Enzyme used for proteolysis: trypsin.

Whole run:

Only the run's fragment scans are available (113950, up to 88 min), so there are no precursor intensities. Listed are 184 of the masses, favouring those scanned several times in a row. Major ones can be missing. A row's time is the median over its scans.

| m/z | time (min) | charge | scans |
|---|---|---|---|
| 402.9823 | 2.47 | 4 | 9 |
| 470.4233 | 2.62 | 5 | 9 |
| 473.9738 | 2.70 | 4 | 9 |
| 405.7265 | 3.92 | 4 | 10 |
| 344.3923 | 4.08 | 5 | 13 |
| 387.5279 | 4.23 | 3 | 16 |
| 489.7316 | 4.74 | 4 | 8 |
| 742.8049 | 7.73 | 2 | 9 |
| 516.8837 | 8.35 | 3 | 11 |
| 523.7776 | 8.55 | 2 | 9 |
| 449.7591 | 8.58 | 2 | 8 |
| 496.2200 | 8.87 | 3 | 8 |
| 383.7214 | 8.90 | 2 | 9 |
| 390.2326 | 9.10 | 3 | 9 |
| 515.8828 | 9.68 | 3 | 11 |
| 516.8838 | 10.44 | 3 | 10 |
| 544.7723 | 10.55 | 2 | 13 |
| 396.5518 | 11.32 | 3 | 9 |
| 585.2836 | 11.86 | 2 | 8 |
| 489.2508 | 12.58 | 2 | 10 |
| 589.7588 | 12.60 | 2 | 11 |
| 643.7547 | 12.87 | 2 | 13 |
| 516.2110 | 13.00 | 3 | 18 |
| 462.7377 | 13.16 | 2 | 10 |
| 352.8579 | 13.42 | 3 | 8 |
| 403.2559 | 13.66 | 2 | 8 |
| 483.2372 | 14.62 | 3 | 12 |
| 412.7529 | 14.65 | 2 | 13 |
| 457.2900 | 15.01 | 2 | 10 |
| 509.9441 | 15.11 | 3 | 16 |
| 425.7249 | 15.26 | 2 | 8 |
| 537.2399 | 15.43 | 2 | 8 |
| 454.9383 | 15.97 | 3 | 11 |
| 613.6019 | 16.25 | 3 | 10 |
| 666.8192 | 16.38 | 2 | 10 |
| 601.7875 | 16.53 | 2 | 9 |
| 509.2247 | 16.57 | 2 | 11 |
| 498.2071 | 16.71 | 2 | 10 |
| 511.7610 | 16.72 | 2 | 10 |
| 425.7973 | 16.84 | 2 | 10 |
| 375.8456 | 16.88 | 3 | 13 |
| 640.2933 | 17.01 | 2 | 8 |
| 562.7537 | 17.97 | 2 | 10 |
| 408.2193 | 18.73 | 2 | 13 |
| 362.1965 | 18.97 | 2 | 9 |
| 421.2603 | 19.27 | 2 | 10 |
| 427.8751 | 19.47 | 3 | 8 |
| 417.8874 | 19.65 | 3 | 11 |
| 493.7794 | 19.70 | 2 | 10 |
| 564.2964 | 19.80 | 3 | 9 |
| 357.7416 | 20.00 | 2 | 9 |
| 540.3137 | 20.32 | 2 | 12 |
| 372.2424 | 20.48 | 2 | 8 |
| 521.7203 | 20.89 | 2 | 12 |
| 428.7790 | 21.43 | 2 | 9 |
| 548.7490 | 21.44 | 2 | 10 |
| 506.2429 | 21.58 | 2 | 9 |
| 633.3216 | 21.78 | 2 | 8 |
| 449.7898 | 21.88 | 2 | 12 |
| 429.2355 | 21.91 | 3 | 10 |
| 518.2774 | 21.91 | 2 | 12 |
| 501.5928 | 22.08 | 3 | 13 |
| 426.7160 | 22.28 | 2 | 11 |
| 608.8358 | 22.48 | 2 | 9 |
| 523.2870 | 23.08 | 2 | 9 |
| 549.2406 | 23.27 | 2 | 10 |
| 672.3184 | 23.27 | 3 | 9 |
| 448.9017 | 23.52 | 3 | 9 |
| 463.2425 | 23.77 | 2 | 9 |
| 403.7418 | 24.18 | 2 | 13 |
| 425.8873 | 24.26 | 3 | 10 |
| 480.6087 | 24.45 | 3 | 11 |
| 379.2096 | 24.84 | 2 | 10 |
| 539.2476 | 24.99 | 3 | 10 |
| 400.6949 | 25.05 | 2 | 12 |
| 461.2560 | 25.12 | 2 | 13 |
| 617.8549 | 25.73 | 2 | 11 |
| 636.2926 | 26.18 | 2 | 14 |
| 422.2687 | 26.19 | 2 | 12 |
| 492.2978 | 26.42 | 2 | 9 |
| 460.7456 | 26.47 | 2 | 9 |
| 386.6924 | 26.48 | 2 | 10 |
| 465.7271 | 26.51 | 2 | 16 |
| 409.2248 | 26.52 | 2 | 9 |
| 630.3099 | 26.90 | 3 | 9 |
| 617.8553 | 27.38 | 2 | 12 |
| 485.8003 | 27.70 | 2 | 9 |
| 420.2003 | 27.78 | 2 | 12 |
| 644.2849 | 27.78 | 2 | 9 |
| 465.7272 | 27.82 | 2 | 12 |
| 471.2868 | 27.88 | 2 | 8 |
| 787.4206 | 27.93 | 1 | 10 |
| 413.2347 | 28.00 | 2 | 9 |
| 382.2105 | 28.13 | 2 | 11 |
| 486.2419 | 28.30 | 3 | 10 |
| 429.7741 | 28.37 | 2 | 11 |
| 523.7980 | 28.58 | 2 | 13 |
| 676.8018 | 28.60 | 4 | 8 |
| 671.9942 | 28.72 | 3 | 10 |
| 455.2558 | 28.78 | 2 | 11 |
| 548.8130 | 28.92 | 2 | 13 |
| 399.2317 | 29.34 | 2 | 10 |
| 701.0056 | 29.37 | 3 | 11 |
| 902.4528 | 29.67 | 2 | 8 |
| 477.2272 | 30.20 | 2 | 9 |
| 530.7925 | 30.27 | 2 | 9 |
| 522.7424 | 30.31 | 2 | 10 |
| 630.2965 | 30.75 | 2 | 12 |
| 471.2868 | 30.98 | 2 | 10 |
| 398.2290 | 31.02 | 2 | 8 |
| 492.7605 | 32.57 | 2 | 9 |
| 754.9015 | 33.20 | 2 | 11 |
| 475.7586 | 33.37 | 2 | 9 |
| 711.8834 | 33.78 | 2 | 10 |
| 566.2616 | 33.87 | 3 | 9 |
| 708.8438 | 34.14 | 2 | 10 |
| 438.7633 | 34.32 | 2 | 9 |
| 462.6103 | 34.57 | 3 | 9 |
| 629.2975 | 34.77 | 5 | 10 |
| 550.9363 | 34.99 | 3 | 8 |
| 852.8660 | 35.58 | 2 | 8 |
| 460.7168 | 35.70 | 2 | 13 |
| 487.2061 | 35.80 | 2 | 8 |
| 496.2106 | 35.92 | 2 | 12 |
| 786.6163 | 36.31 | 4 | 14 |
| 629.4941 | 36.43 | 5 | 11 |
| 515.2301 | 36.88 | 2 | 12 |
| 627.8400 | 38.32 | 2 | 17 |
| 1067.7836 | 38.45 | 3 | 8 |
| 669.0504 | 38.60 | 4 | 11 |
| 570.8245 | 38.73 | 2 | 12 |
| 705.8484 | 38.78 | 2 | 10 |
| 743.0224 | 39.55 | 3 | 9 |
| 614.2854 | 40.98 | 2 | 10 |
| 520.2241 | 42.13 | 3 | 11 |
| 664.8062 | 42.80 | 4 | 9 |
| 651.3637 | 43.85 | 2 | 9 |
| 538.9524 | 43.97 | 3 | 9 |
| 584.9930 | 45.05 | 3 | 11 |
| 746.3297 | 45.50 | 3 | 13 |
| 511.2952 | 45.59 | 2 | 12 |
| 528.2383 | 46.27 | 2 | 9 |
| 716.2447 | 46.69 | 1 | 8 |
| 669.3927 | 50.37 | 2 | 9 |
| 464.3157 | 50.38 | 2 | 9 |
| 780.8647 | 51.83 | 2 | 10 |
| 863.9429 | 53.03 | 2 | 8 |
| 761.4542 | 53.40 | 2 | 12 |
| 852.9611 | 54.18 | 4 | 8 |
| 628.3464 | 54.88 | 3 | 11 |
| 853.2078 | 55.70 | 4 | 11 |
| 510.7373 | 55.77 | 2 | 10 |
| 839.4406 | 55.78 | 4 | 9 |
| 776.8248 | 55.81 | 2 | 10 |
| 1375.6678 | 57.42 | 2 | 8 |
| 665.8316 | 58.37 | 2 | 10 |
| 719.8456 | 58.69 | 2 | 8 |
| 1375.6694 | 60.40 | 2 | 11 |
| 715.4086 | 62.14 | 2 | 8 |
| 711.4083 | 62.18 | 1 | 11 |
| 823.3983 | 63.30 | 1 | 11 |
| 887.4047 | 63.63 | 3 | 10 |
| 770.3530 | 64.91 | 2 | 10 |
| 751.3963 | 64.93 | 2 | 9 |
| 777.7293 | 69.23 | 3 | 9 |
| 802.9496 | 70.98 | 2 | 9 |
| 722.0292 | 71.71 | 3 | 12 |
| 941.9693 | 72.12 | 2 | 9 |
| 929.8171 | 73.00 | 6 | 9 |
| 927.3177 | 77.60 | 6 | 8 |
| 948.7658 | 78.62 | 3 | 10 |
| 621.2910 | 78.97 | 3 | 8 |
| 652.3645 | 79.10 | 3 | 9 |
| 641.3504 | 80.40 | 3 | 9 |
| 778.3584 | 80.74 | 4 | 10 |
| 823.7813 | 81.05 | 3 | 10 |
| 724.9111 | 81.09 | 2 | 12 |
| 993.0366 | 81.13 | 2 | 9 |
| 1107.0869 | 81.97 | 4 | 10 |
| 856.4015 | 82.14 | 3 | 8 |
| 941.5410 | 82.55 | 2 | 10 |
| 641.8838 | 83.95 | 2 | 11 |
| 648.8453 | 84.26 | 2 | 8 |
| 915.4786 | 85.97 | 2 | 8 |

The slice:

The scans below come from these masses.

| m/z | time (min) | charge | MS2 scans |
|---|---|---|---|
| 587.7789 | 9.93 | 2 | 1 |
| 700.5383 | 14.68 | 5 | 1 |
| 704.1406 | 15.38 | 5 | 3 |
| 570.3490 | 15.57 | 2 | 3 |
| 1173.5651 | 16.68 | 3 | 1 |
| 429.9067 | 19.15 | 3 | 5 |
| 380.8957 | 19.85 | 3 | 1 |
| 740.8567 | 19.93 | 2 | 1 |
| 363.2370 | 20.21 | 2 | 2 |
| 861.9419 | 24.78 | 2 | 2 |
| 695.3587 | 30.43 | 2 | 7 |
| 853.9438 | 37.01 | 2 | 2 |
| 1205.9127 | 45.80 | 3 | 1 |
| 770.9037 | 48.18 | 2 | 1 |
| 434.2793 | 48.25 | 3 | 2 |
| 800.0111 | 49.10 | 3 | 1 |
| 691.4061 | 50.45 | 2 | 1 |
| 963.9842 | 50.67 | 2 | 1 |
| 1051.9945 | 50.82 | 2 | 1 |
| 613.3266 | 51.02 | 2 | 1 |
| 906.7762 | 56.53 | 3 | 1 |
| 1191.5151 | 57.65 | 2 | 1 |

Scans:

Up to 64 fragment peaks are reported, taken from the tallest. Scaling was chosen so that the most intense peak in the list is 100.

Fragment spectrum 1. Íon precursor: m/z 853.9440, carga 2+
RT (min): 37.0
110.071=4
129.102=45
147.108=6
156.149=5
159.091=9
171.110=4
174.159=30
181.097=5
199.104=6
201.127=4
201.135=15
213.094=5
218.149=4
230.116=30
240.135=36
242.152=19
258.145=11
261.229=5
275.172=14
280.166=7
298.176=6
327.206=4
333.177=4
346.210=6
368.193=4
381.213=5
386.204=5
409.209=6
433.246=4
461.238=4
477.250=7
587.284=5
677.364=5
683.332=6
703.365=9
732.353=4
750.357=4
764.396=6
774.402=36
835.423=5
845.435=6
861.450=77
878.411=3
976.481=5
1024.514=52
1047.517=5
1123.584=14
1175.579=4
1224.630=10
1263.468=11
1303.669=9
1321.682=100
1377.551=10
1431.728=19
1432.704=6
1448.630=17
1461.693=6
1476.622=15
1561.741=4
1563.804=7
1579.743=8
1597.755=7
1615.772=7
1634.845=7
Call: GSIQPTVYPSSLMAQK
Confidence: 0.99
Labelled peaks: y12 at 1321.682, y8 at 861.450, y9 at 1024.514, y1-H2O at 129.102, b3-H2O at 240.135, internal-IQ at 242.152, y13-H2O at 1431.728, y10 at 1123.584, y2 at 275.172, b3 at 258.145, y11 at 1224.630, y12-H2O at 1303.669, y4 at 477.250, internal-PTV-H2O at 280.166, prec-NH3++ at 845.435, b14 at 1432.704, internal-PTV at 298.176, y7 at 764.396, y3 at 346.210, internal-PSSLMA at 587.284, y6 at 677.364, b4 at 386.204, internal-PTVY at 461.238, b4-H2O at 368.193

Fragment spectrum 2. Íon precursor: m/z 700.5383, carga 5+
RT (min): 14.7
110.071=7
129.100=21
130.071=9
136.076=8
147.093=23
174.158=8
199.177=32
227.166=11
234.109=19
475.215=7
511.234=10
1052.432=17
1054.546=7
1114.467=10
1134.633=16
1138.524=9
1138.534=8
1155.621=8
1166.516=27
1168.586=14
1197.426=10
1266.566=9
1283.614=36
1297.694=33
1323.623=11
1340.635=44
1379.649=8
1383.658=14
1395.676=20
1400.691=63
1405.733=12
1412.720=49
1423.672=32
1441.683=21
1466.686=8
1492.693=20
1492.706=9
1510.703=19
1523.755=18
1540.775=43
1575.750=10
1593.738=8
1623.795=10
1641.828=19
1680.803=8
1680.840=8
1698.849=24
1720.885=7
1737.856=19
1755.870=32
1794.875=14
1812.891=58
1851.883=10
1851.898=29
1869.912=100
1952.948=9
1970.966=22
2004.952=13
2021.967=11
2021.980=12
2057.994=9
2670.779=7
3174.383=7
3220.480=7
Call: LITHIHD(-h2o)GQGNDGTSTGGGGTQDYFQRPTSGTLK
Confidence: 0.20
Other contenders: LIT(-h2o)HIHDGQGNDGTSTGGGGTQDYFQRPTSGTLK (0.15)
Labelled peaks (first sequence): y18 at 1869.912, y17 at 1812.891, y12 at 1412.720, b13 at 1340.635, y13 at 1540.775, b12 at 1283.614, y11 at 1297.694, b14-H2O at 1423.672, y16 at 1755.870, y18-H2O at 1851.898, y15 at 1698.849, y19 at 1970.966, b14 at 1441.683, b15-H2O at 1510.703, y14 at 1641.828, y16-H2O at 1737.856, y13-NH3 at 1523.755, y10 at 1134.633, y17-H2O at 1794.875, b11 at 1168.586, y19-H2O at 1952.948, y20 at 2057.994, y15-H2O at 1680.840, imm Y at 136.076, b10 at 1054.546, imm H at 110.071

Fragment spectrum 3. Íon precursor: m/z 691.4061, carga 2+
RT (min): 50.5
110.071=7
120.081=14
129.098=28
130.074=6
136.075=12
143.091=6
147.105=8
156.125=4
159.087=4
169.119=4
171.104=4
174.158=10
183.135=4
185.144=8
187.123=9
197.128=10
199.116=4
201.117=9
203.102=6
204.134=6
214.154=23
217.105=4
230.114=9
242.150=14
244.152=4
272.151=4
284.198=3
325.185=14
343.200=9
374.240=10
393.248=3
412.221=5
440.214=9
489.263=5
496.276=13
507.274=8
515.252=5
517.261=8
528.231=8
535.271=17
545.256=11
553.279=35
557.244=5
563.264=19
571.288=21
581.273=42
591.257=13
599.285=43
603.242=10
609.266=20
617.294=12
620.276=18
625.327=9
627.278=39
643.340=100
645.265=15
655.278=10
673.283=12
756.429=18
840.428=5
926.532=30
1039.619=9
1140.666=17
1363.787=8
Call: QLTIGLIPGDGIGK
Confidence: 0.98
Labelled peaks: y7 at 643.340, y10 at 926.532, a2 at 214.154, y8 at 756.429, y12 at 1140.666, b2 at 242.150, b3-H2O at 325.185, b5-NH3 at 496.276, y4 at 374.240, y7-H2O at 625.327, b3 at 343.200, y11 at 1039.619, internal-PGDGI at 440.214, y2 at 204.134, y5 at 489.263, internal-IGL at 284.198

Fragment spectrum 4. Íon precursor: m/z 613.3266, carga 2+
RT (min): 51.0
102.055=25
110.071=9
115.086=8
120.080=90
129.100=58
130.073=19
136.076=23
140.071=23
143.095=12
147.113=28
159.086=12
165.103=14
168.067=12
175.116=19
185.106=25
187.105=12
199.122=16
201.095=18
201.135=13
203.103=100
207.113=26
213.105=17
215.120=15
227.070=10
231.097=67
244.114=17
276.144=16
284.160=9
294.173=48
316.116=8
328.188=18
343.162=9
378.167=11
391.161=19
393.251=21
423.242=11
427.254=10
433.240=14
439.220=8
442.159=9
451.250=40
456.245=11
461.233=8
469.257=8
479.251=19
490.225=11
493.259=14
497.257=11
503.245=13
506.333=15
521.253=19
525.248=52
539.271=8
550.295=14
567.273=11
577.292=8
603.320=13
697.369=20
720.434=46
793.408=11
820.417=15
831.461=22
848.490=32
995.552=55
Call: TEFQDVLVFK
Confidence: 0.99
Labelled peaks: a2 at 203.103, imm F at 120.080, b2 at 231.097, y8 at 995.552, y6 at 720.434, y7 at 848.490, y1 at 147.113, imm E at 102.055, y7-NH3 at 831.461, y3 at 393.251, internal-FQD at 391.161, internal-DVL at 328.188, y4 at 506.333, internal-QDVL at 456.245, b3 at 378.167, internal-DVLV at 427.254, internal-QDV at 343.162

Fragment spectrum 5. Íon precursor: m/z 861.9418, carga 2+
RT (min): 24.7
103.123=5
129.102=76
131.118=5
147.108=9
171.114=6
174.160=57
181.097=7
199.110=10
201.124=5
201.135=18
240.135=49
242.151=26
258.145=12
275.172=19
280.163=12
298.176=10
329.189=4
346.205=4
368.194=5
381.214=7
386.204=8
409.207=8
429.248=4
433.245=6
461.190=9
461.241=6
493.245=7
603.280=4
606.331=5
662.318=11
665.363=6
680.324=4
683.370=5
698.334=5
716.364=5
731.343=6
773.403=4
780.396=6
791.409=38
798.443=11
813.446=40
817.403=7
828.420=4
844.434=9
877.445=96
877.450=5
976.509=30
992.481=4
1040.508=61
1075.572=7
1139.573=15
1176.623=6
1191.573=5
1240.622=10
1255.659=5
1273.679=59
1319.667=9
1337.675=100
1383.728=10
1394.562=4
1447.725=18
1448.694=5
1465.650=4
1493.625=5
Compared with scan 1, the neutral mass is about 16.00 Da heavier. Recurring here: that scan's b3, b4, y2 and y3. Shifted by that mass: that scan's b14 to 1448.694, y4 to 493.245, y7 to 780.396, y8 to 877.445, y9 to 1040.508.
Call: GSIQPTVYPSSLM(ox)AQK
Confidence: 0.99
Labelled peaks: y12 at 1337.675, y8 at 877.445, y1-H2O at 129.102, y9 at 1040.508, y12-CH4SO at 1273.679, b3-H2O at 240.135, y8-CH4SO at 813.446, y9-CH4SO at 976.509, internal-IQ at 242.151, y2 at 275.172, y13-H2O at 1447.725, y10 at 1139.573, b3 at 258.145, internal-PTV-H2O at 280.163, internal-PT at 199.110, internal-PTV at 298.176, y11 at 1240.622, y12-H2O at 1319.667, b4 at 386.204, y10-CH4SO at 1075.572, internal-PT-H2O at 181.097, y4 at 493.245, y7 at 780.396, internal-PTVY at 461.241, b7-H2O at 665.363, internal-PT-CO at 171.114, y11-CH4SO at 1176.623, b14 at 1448.694, y5 at 606.331, b7 at 683.370, b4-H2O at 368.194, internal-SI at 201.124, b8-H2O at 828.420, internal-PSSLM(ox)A at 603.280, y3 at 346.205, y4-CH4SO at 429.248

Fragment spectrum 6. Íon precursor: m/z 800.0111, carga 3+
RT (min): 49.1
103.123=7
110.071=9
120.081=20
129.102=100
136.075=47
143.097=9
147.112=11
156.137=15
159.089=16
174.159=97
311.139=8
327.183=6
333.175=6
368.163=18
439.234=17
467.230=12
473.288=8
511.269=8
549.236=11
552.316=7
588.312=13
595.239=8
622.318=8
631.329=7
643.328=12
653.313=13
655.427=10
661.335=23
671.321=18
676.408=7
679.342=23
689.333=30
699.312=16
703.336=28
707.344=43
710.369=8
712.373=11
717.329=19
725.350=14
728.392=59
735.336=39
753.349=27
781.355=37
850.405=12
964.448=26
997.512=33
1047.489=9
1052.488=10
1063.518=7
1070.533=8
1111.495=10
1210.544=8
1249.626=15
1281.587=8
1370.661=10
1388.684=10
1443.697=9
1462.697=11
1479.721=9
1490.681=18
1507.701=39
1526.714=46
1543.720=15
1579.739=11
Call: ESYYEEDSLGLM(ox)NFDDAVQR picked at isotope +1
Confidence: 0.90
Labelled peaks: imm Y at 136.075, y12-NH3++ at 689.333, y6 at 703.336, y8 at 964.448, imm F at 120.081, y5 at 588.312, y7 at 850.405, y9-CH4SO at 1047.489, y11 at 1281.587, y4 at 473.288

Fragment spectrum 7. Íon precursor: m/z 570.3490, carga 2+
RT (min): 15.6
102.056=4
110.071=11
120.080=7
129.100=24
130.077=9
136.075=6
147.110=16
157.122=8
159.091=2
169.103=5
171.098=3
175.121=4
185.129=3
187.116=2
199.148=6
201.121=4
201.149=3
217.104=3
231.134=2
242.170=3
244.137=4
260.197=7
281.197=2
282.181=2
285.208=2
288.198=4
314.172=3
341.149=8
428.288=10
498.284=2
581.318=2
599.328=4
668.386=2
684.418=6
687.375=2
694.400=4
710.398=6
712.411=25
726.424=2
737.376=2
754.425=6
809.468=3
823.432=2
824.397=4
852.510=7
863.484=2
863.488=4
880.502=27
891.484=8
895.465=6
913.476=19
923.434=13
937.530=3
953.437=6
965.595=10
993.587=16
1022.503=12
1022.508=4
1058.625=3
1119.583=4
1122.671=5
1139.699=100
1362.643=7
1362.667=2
Call: RNQVTLPALK
Confidence: 0.90
Labelled peaks: prec at 1139.699, b8 at 880.502, b6 at 712.411, b9 at 993.587, y4 at 428.288, a9 at 965.595, a8 at 852.510, y2 at 260.197, a6 at 684.418, b5 at 599.328, b6-H2O at 694.400, b7 at 809.468, internal-LPA at 282.181, b4 at 498.284, b5-H2O at 581.318, b8-NH3 at 863.484

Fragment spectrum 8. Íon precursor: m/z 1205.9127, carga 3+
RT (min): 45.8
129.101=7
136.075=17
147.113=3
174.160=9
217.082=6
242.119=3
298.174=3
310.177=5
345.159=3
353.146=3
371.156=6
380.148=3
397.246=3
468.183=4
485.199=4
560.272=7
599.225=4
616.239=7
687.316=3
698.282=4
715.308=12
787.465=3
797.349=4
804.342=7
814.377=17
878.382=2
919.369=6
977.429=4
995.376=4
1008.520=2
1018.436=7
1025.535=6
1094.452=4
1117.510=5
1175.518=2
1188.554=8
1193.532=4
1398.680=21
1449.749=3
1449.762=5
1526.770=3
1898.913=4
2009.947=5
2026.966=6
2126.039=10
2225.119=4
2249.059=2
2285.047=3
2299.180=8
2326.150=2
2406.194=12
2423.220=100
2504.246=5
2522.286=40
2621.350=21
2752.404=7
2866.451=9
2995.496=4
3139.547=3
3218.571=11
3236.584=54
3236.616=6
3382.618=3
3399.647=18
Call: TDYPGSENMVVPTVVQGNSNKPIAVVDEDSYYK
Confidence: 0.99
Labelled peaks: y22 at 2423.220, y30 at 3236.584, y23 at 2522.286, y12 at 1398.680, y24 at 2621.350, y31 at 3399.647, imm Y at 136.075, y22-NH3 at 2406.194, y30-H2O at 3218.571, y19 at 2126.039, y26 at 2866.451, y10 at 1188.554, y25 at 2752.404, y1-H2O at 129.101, y8 at 1018.436, y6 at 804.342, internal-PGSENM at 616.239, y4 at 560.272, y7 at 919.369, b2 at 217.082, internal-PGSE at 371.156, y18 at 2026.966, y9 at 1117.510, y23-H2O at 2504.246, y18-NH3 at 2009.947, y2 at 310.177, y20 at 2225.119, y17 at 1898.913, internal-PGSEN at 485.199, b10 at 1094.452, b9 at 995.376, b11 at 1193.532, y27 at 2995.496, b3 at 380.148, y29 at 3139.547, y13 at 1526.770, internal-VVPT at 397.246, y1 at 147.113, y31-NH3 at 3382.618, internal-NMV at 345.159, y21 at 2326.150, b11-H2O at 1175.518

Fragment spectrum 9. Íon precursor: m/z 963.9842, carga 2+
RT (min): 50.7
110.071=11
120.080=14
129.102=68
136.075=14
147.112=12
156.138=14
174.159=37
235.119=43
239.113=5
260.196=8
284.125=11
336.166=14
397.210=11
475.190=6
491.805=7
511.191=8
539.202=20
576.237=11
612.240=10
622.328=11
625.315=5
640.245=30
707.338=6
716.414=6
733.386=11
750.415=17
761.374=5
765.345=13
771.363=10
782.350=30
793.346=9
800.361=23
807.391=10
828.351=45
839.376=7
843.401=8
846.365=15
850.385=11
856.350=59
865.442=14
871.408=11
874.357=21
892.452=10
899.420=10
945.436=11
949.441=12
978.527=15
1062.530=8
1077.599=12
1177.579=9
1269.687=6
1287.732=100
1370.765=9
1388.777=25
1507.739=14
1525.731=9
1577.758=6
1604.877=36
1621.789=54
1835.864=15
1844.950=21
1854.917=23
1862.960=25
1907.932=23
Call: (ac)-M(ox)DPHTPIVLDQGTGFLK
Confidence: 0.99
Labelled peaks: y12 at 1287.732, y1-H2O at 129.102, y15-H2O at 1604.877, b5 at 640.245, y13 at 1388.777, b4 at 539.202, y7 at 750.415, y9 at 978.527, internal-PHT at 336.166, y8 at 865.442, imm F at 120.080, y1 at 147.112, y10 at 1077.599, b8 at 949.441, imm H at 110.071, y7-NH3 at 733.386, b7 at 850.385, y13-H2O at 1370.765, b10 at 1177.579, y2 at 260.196, b9 at 1062.530

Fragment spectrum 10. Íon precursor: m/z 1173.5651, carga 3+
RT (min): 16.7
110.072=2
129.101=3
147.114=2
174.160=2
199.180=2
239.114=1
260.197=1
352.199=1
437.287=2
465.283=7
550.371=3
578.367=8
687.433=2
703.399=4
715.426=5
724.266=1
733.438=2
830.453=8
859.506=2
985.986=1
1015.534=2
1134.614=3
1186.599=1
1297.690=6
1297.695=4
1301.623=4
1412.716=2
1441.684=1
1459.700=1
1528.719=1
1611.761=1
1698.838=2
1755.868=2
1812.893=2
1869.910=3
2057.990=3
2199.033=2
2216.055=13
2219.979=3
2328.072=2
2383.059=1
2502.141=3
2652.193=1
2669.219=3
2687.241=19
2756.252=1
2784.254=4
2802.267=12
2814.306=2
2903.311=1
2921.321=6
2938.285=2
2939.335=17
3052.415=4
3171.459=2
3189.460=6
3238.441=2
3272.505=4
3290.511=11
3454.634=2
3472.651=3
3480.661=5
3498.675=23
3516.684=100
Call: LITHIHDGQGNDGTSTGGGGTQDYFQRPTSGTLK picked at isotope +2
Confidence: 0.99
Labelled peaks: prec at 3516.684, y27 at 2687.241, y29 at 2939.335, y22 at 2216.055, y28 at 2802.267, y32 at 3290.511, b7 at 830.453, b5 at 578.367, b4 at 465.283, y29-H2O at 2921.321, y11 at 1297.690, y31 at 3189.460, b6 at 715.426, y28-H2O at 2784.254, y30 at 3052.415, b12 at 1301.623, y7 at 703.399, y32-H2O at 3272.505, y1-H2O at 129.101, y25 at 2502.141, y18 at 1869.910, y27-H2O at 2669.219, a5 at 550.371, y20 at 2057.990, b23 at 2219.979, y1 at 147.114, imm H at 110.072, b27 at 2814.306, y8 at 859.506, a4 at 437.287, y17 at 1812.893, y12 at 1412.716, y15 at 1698.838, b9 at 1015.534, a6 at 687.433, y16 at 1755.868, y31-H2O at 3171.459, y22-NH3 at 2199.033, a2 at 199.180, y2 at 260.197, y7++ at 352.199, b14-H2O at 1441.684, y19++ at 985.986, internal-TH at 239.114, b15-H2O at 1528.719, b14 at 1459.700, b11 at 1186.599, b24 at 2383.059

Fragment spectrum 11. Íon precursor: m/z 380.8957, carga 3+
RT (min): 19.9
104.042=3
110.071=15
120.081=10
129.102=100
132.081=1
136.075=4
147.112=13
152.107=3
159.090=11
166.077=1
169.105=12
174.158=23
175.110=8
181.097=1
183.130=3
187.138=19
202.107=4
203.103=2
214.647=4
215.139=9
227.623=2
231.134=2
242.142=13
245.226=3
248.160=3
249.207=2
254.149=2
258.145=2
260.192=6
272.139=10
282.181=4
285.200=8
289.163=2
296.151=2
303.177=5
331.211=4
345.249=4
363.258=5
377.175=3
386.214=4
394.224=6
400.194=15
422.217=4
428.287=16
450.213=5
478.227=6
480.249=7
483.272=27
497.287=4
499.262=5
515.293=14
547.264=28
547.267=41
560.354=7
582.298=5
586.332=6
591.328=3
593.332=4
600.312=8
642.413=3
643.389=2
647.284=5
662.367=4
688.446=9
Against scan 7, this peptide measures about 0.98 Da heavier. The peaks in common include scan 7's y2 and y4. Moved by the same mass: scan 7's b4 to 499.262, b5 to 600.312.
Call: RN(deam)QVTLPALK
Confidence: 0.95
Labelled peaks: y1-H2O at 129.102, y4 at 428.287, b3 at 400.194, y1 at 147.112, b2 at 272.139, b5 at 600.312, y2 at 260.192, b5-H2O at 582.298, b4 at 499.262, y4++ at 214.647, y6 at 642.413

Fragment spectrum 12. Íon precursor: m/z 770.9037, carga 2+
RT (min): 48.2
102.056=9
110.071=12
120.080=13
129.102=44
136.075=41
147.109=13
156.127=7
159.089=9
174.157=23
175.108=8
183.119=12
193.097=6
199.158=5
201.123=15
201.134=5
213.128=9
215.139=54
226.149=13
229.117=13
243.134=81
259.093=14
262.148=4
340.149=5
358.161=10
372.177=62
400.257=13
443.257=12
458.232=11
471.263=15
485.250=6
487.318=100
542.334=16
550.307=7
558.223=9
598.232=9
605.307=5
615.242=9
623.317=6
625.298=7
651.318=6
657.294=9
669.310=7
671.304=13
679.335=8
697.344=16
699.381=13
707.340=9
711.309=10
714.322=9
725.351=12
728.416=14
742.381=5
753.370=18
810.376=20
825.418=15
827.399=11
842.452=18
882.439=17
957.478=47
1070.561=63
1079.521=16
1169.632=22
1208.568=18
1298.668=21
Call: LEEVLDNWAAGVPK
Confidence: 0.99
Labelled peaks: b2 at 243.134, y10 at 1070.561, b3 at 372.177, a2 at 215.139, y9 at 957.478, y1-H2O at 129.102, y11 at 1169.632, y12 at 1298.668, y8 at 842.452, y6 at 542.334, y8-NH3 at 825.418, y7 at 728.416, y4 at 400.257, internal-EEV at 358.161, imm E at 102.056, internal-EEV-H2O at 340.149

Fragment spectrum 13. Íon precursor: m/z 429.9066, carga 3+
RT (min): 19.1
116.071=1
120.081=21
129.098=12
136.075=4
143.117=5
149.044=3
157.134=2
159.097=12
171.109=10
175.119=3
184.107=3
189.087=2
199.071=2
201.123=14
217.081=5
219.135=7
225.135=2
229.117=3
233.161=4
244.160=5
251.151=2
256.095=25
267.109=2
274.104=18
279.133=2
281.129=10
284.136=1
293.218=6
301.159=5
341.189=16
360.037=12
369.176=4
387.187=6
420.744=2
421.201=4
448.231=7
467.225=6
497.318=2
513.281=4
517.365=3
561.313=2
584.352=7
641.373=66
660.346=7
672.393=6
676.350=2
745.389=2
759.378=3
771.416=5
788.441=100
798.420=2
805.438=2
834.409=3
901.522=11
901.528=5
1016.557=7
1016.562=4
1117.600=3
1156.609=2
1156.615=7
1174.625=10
Call: IGTDIFGSRPPK
Confidence: 0.99
Labelled peaks: y7 at 788.441, y6 at 641.373, imm F at 120.081, internal-GTD at 274.104, internal-DI-CO at 201.123, y11 at 1174.625, y5 at 584.352, internal-FGSR at 448.231, y9 at 1016.557, b4 at 387.187, y7-NH3 at 771.416, internal-TD at 217.081, a2 at 143.117, y8 at 901.528, b4-H2O at 369.176, y10 at 1117.600, internal-DI at 229.117, y4 at 497.318, y11-H2O at 1156.609, internal-TD-CO at 189.087, internal-TD-H2O at 199.071

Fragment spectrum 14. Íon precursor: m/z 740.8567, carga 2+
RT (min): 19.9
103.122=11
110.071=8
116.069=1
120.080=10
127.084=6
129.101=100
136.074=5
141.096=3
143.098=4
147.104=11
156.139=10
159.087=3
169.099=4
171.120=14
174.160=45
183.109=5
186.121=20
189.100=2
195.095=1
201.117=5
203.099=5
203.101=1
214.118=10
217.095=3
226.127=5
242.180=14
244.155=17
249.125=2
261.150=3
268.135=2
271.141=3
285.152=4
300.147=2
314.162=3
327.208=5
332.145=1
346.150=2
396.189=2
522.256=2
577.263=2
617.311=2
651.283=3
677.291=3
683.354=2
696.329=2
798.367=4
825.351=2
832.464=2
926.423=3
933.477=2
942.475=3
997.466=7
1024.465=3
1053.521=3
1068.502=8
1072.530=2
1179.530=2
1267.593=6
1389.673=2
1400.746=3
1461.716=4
Call: NVAQAAQFEYDPK
Confidence: 0.99
Labelled peaks: y1-H2O at 129.101, a2 at 186.121, imm F at 120.080, b2 at 214.118, y9 at 1068.502, y8 at 997.466, y11 at 1267.593, imm Y at 136.074, b3 at 285.152, y6 at 798.367, y7 at 926.423, y10-NH3 at 1179.530, b7 at 683.354, y4 at 522.256, b4-NH3 at 396.189

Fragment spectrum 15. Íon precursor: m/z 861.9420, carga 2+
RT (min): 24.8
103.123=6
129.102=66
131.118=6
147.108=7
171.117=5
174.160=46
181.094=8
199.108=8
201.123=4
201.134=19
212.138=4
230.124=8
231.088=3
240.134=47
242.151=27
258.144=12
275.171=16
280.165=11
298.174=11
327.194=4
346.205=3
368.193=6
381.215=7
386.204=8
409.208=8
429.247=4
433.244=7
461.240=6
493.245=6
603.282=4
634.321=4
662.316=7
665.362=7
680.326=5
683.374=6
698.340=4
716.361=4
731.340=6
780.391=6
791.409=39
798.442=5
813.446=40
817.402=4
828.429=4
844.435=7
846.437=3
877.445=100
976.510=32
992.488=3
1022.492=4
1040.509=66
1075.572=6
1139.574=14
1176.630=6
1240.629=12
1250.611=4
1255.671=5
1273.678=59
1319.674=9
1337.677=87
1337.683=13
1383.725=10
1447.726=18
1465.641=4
The same precursor as scan 5 and at about the same time. Shared peaks include scan 5's y3, y4, y7, y8, y9, y10, y11 and y12.
Call: GSIQPTVYPSSLM(ox)AQK
Confidence: 0.99
Labelled peaks: y8 at 877.445, y12 at 1337.677, y1-H2O at 129.102, y9 at 1040.509, y12-CH4SO at 1273.678, b3-H2O at 240.134, y8-CH4SO at 813.446, y9-CH4SO at 976.510, internal-IQ at 242.151, y13-H2O at 1447.726, y2 at 275.171, y10 at 1139.574, b3 at 258.144, y11 at 1240.629, internal-PTV at 298.174, internal-PTV-H2O at 280.165, y12-H2O at 1319.674, internal-PT at 199.108, b4 at 386.204, b7-H2O at 665.362, b7 at 683.374, b4-H2O at 368.193, y7 at 780.391, internal-PTVY at 461.240, y4 at 493.245, y10-CH4SO at 1075.572, y11-CH4SO at 1176.630, internal-PSSLM(ox)A at 603.282, y4-CH4SO at 429.247, internal-SI at 201.123, y9-H2O at 1022.492, b8-H2O at 828.429, y3 at 346.205, b8 at 846.437

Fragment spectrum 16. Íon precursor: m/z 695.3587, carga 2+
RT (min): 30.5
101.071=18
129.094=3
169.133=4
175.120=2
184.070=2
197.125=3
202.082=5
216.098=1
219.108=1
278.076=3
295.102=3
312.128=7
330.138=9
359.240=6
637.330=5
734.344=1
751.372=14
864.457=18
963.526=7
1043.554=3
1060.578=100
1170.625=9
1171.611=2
Call: NSQPVLNYDALR
Confidence: 0.99
Labelled peaks: y9 at 1060.578, y7 at 864.457, imm Q at 101.071, y6 at 751.372, y10-H2O at 1170.625, b3 at 330.138, b3-H2O at 312.128, y8 at 963.526, y3 at 359.240, y5 at 637.330, b2 at 202.082, y9-NH3 at 1043.554, y1 at 175.120, y10-NH3 at 1171.611, b2-H2O at 184.070, y6-NH3 at 734.344, internal-SQ at 216.098

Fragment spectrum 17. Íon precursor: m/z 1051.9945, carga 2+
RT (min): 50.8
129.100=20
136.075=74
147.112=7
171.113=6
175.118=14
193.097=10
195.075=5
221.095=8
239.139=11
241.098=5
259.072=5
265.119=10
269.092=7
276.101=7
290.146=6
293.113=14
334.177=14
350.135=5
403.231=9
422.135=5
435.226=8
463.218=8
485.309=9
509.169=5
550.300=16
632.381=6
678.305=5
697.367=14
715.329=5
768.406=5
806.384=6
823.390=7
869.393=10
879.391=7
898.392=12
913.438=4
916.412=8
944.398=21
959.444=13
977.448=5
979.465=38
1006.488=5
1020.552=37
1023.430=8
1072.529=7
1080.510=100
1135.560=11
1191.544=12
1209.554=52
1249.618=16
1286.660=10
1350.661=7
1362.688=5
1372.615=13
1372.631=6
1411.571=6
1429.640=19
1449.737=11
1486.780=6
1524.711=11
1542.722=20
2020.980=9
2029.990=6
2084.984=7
Call: QM(ox)YSQSINDPSGFFGPLAK
Confidence: 0.99
Labelled peaks: imm Y at 136.075, y18-NH3++ at 979.465, y10 at 1020.552, y12 at 1249.618, y14 at 1449.737, y11 at 1135.560, y5 at 485.309, b2 at 276.101, y1 at 147.112, y6 at 632.381, b2-NH3 at 259.072, b4-NH3 at 509.169, b3-NH3 at 422.135, y13 at 1362.688

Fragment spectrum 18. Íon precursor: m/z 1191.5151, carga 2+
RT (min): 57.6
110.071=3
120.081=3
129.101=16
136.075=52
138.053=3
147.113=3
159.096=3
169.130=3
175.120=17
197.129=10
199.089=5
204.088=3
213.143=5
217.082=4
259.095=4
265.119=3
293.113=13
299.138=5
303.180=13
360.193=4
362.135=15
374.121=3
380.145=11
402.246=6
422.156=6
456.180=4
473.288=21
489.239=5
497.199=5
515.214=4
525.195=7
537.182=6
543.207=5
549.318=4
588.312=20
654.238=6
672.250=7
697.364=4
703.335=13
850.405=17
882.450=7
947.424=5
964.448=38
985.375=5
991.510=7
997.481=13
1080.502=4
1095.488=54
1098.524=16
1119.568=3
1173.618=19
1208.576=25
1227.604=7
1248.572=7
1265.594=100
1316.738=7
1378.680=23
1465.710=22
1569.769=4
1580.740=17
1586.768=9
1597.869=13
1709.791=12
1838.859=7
Call: ESYYEEDSLGLMNFDDAVQR picked at isotope +1
Confidence: 0.99
Labelled peaks: y11 at 1265.594, y9 at 1095.488, imm Y at 136.075, y8 at 964.448, y10 at 1208.576, y12 at 1378.680, y13 at 1465.710, y4 at 473.288, y5 at 588.312, y7 at 850.405, y1 at 175.120, y14 at 1580.740, b3-H2O at 362.135, internal-YE at 293.113, y6 at 703.335, y2 at 303.180, y15 at 1709.791, b3 at 380.145, b4-H2O at 525.195, y11-NH3 at 1248.572, b5 at 672.250, internal-YEED at 537.182, b5-H2O at 654.238, internal-YEE at 422.156, y3 at 402.246, y8-NH3 at 947.424, b4 at 543.207, a4 at 515.214, b2 at 217.082, internal-YYE at 456.180, internal-EE at 259.095, imm F at 120.081, internal-EED at 374.121, internal-YE-CO at 265.119

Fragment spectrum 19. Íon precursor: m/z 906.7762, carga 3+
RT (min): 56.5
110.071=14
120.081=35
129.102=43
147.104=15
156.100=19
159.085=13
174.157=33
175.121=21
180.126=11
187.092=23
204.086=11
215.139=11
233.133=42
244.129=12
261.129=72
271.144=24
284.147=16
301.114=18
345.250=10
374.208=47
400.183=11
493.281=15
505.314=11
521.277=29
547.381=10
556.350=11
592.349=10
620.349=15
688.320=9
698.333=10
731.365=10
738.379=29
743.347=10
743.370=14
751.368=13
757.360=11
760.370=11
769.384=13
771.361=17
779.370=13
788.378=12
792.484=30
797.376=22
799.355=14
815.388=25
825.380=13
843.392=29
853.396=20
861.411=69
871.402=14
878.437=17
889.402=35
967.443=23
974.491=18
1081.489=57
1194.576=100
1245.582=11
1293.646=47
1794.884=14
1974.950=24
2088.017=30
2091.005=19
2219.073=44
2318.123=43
Call: GENVVMLGEVDIDKEDIPLESMER picked at isotope +1
Confidence: 0.85
Labelled peaks: y7 at 861.411, y19 at 2219.073, y20 at 2318.123, y18 at 2088.017, y7-H2O at 843.392, y17 at 1974.950, y1 at 175.121, y8 at 974.491, b3 at 301.114, b7 at 743.370, y13-NH3++ at 779.370, b4 at 400.183

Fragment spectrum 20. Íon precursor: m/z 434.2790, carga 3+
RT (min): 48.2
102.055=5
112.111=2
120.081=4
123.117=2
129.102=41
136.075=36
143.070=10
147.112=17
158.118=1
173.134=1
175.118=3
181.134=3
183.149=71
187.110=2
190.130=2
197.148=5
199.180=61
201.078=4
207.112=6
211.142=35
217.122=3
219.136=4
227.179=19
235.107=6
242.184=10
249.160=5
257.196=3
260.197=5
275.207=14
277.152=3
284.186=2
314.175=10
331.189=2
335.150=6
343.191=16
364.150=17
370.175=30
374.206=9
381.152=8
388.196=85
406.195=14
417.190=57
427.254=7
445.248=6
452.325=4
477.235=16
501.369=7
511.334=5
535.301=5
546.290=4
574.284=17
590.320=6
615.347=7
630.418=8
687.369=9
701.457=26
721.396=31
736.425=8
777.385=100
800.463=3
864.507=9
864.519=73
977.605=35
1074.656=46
Call: ILPLYAEILKK
Confidence: 0.99
Labelled peaks: y7 at 864.519, a2 at 199.180, y9 at 1074.656, y1-H2O at 129.102, imm Y at 136.075, y8 at 977.605, y6 at 701.457, b2 at 227.179, y1 at 147.112, internal-YAE at 364.150, internal-PLYAE at 574.284, internal-LYAE at 477.235, y2 at 275.207, internal-PLY at 374.206, internal-PLYAEI at 687.369, y5 at 630.418, y4 at 501.369, internal-AEIL at 427.254, internal-PLYA at 445.248, imm E at 102.055, b7 at 800.463, y2-H2O at 257.196

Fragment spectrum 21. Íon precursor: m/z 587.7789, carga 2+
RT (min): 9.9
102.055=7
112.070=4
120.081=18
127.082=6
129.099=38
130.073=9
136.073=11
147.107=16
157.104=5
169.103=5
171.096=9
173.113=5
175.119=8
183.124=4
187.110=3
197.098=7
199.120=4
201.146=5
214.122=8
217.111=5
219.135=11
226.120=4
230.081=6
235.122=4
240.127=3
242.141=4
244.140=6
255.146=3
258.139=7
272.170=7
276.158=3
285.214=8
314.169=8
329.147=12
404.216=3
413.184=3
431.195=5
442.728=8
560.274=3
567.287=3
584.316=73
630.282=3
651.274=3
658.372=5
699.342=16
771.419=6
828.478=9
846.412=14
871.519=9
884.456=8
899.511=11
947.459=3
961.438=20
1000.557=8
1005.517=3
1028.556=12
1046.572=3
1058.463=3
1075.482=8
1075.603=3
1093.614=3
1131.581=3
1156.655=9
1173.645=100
Call: VNDFDPTNPR
Confidence: 0.99
Labelled peaks: y5 at 584.316, y8 at 961.438, imm F at 120.081, y6 at 699.342, y7 at 846.412, b3 at 329.147, b2 at 214.122, y1 at 175.119, y9 at 1075.482, y2 at 272.170, y5-NH3 at 567.287, y2-NH3 at 255.146, y9-NH3 at 1058.463

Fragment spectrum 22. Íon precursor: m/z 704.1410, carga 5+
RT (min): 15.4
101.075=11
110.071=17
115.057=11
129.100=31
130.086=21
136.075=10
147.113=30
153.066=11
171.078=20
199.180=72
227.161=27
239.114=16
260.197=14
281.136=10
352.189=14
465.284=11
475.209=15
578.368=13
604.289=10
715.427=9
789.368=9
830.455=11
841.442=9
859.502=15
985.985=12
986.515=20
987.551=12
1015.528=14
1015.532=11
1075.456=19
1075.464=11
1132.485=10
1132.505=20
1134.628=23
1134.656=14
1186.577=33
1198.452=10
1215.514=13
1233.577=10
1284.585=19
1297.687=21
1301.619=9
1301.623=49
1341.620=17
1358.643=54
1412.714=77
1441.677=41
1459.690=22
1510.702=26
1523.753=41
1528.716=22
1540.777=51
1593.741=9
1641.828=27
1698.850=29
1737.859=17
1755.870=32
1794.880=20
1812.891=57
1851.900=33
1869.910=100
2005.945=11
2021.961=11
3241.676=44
Call: LITHIHDGQGNDGTSTGGGGTQDYFQRPTSGTLK
Confidence: 0.99
Labelled peaks: y18 at 1869.910, y12 at 1412.714, a2 at 199.180, y17 at 1812.891, b13 at 1358.643, y13 at 1540.777, b12 at 1301.623, y13-NH3 at 1523.753, b14-H2O at 1441.677, y18-H2O at 1851.900, y16 at 1755.870, y1 at 147.113, y15 at 1698.850, y14 at 1641.828, y10 at 1134.628, b15-H2O at 1528.716, b14 at 1459.690, y11 at 1297.687, y1-NH3 at 130.086, y17-H2O at 1794.880, b12-NH3 at 1284.585, y16-H2O at 1737.859, imm H at 110.071, b13-NH3 at 1341.620, internal-TH at 239.114, y8 at 859.502, y2 at 260.197, b5 at 578.368, y9 at 987.551, y19++ at 985.985, b4 at 465.284, b7 at 830.455, b9 at 1015.532, imm Y at 136.075, b6 at 715.427

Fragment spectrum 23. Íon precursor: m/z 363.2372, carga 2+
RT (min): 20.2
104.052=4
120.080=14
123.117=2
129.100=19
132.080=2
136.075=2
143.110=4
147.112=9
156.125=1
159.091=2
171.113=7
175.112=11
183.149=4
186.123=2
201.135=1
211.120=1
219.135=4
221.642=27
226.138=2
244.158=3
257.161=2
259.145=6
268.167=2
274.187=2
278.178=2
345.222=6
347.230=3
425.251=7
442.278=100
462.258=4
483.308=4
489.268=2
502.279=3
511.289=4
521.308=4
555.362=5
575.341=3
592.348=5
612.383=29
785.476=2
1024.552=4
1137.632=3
Call: LGIPAVR
Confidence: 0.98
Labelled peaks: y4 at 442.278, y6 at 612.383, y4++ at 221.642, y4-NH3 at 425.251, b2 at 171.113, y3 at 345.222, y5 at 555.362, y2 at 274.187, y2-NH3 at 257.161, internal-GIP at 268.167

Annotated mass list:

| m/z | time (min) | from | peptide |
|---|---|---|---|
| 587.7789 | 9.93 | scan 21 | VNDFDPTNPR |
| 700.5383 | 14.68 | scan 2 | LITHIHD(-h2o)GQGNDGTSTGGGGTQDYFQRPTSGTLK (only a guess) |
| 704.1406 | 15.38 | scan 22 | LITHIHDGQGNDGTSTGGGGTQDYFQRPTSGTLK |
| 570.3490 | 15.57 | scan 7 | RNQVTLPALK |
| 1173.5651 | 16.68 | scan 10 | LITHIHDGQGNDGTSTGGGGTQDYFQRPTSGTLK picked at isotope +2 |
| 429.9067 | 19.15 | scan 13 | IGTDIFGSRPPK |
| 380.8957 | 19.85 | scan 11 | RN(deam)QVTLPALK |
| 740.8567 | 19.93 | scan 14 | NVAQAAQFEYDPK |
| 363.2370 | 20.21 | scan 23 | LGIPAVR |
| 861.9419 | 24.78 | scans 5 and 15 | GSIQPTVYPSSLM(ox)AQK |
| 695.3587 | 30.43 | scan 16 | NSQPVLNYDALR |
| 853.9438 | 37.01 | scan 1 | GSIQPTVYPSSLMAQK |
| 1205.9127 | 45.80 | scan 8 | TDYPGSENMVVPTVVQGNSNKPIAVVDEDSYYK |
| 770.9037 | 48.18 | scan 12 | LEEVLDNWAAGVPK |
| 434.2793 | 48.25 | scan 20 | ILPLYAEILKK |
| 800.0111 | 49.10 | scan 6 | ESYYEEDSLGLM(ox)NFDDAVQR picked at isotope +1 |
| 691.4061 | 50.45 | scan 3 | QLTIGLIPGDGIGK |
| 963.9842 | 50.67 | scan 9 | (ac)-M(ox)DPHTPIVLDQGTGFLK |
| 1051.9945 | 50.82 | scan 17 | QM(ox)YSQSINDPSGFFGPLAK |
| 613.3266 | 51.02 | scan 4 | TEFQDVLVFK |
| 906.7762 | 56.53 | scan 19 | GENVVMLGEVDIDKEDIPLESMER picked at isotope +1 |
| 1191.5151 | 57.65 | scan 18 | ESYYEEDSLGLMNFDDAVQR picked at isotope +1 |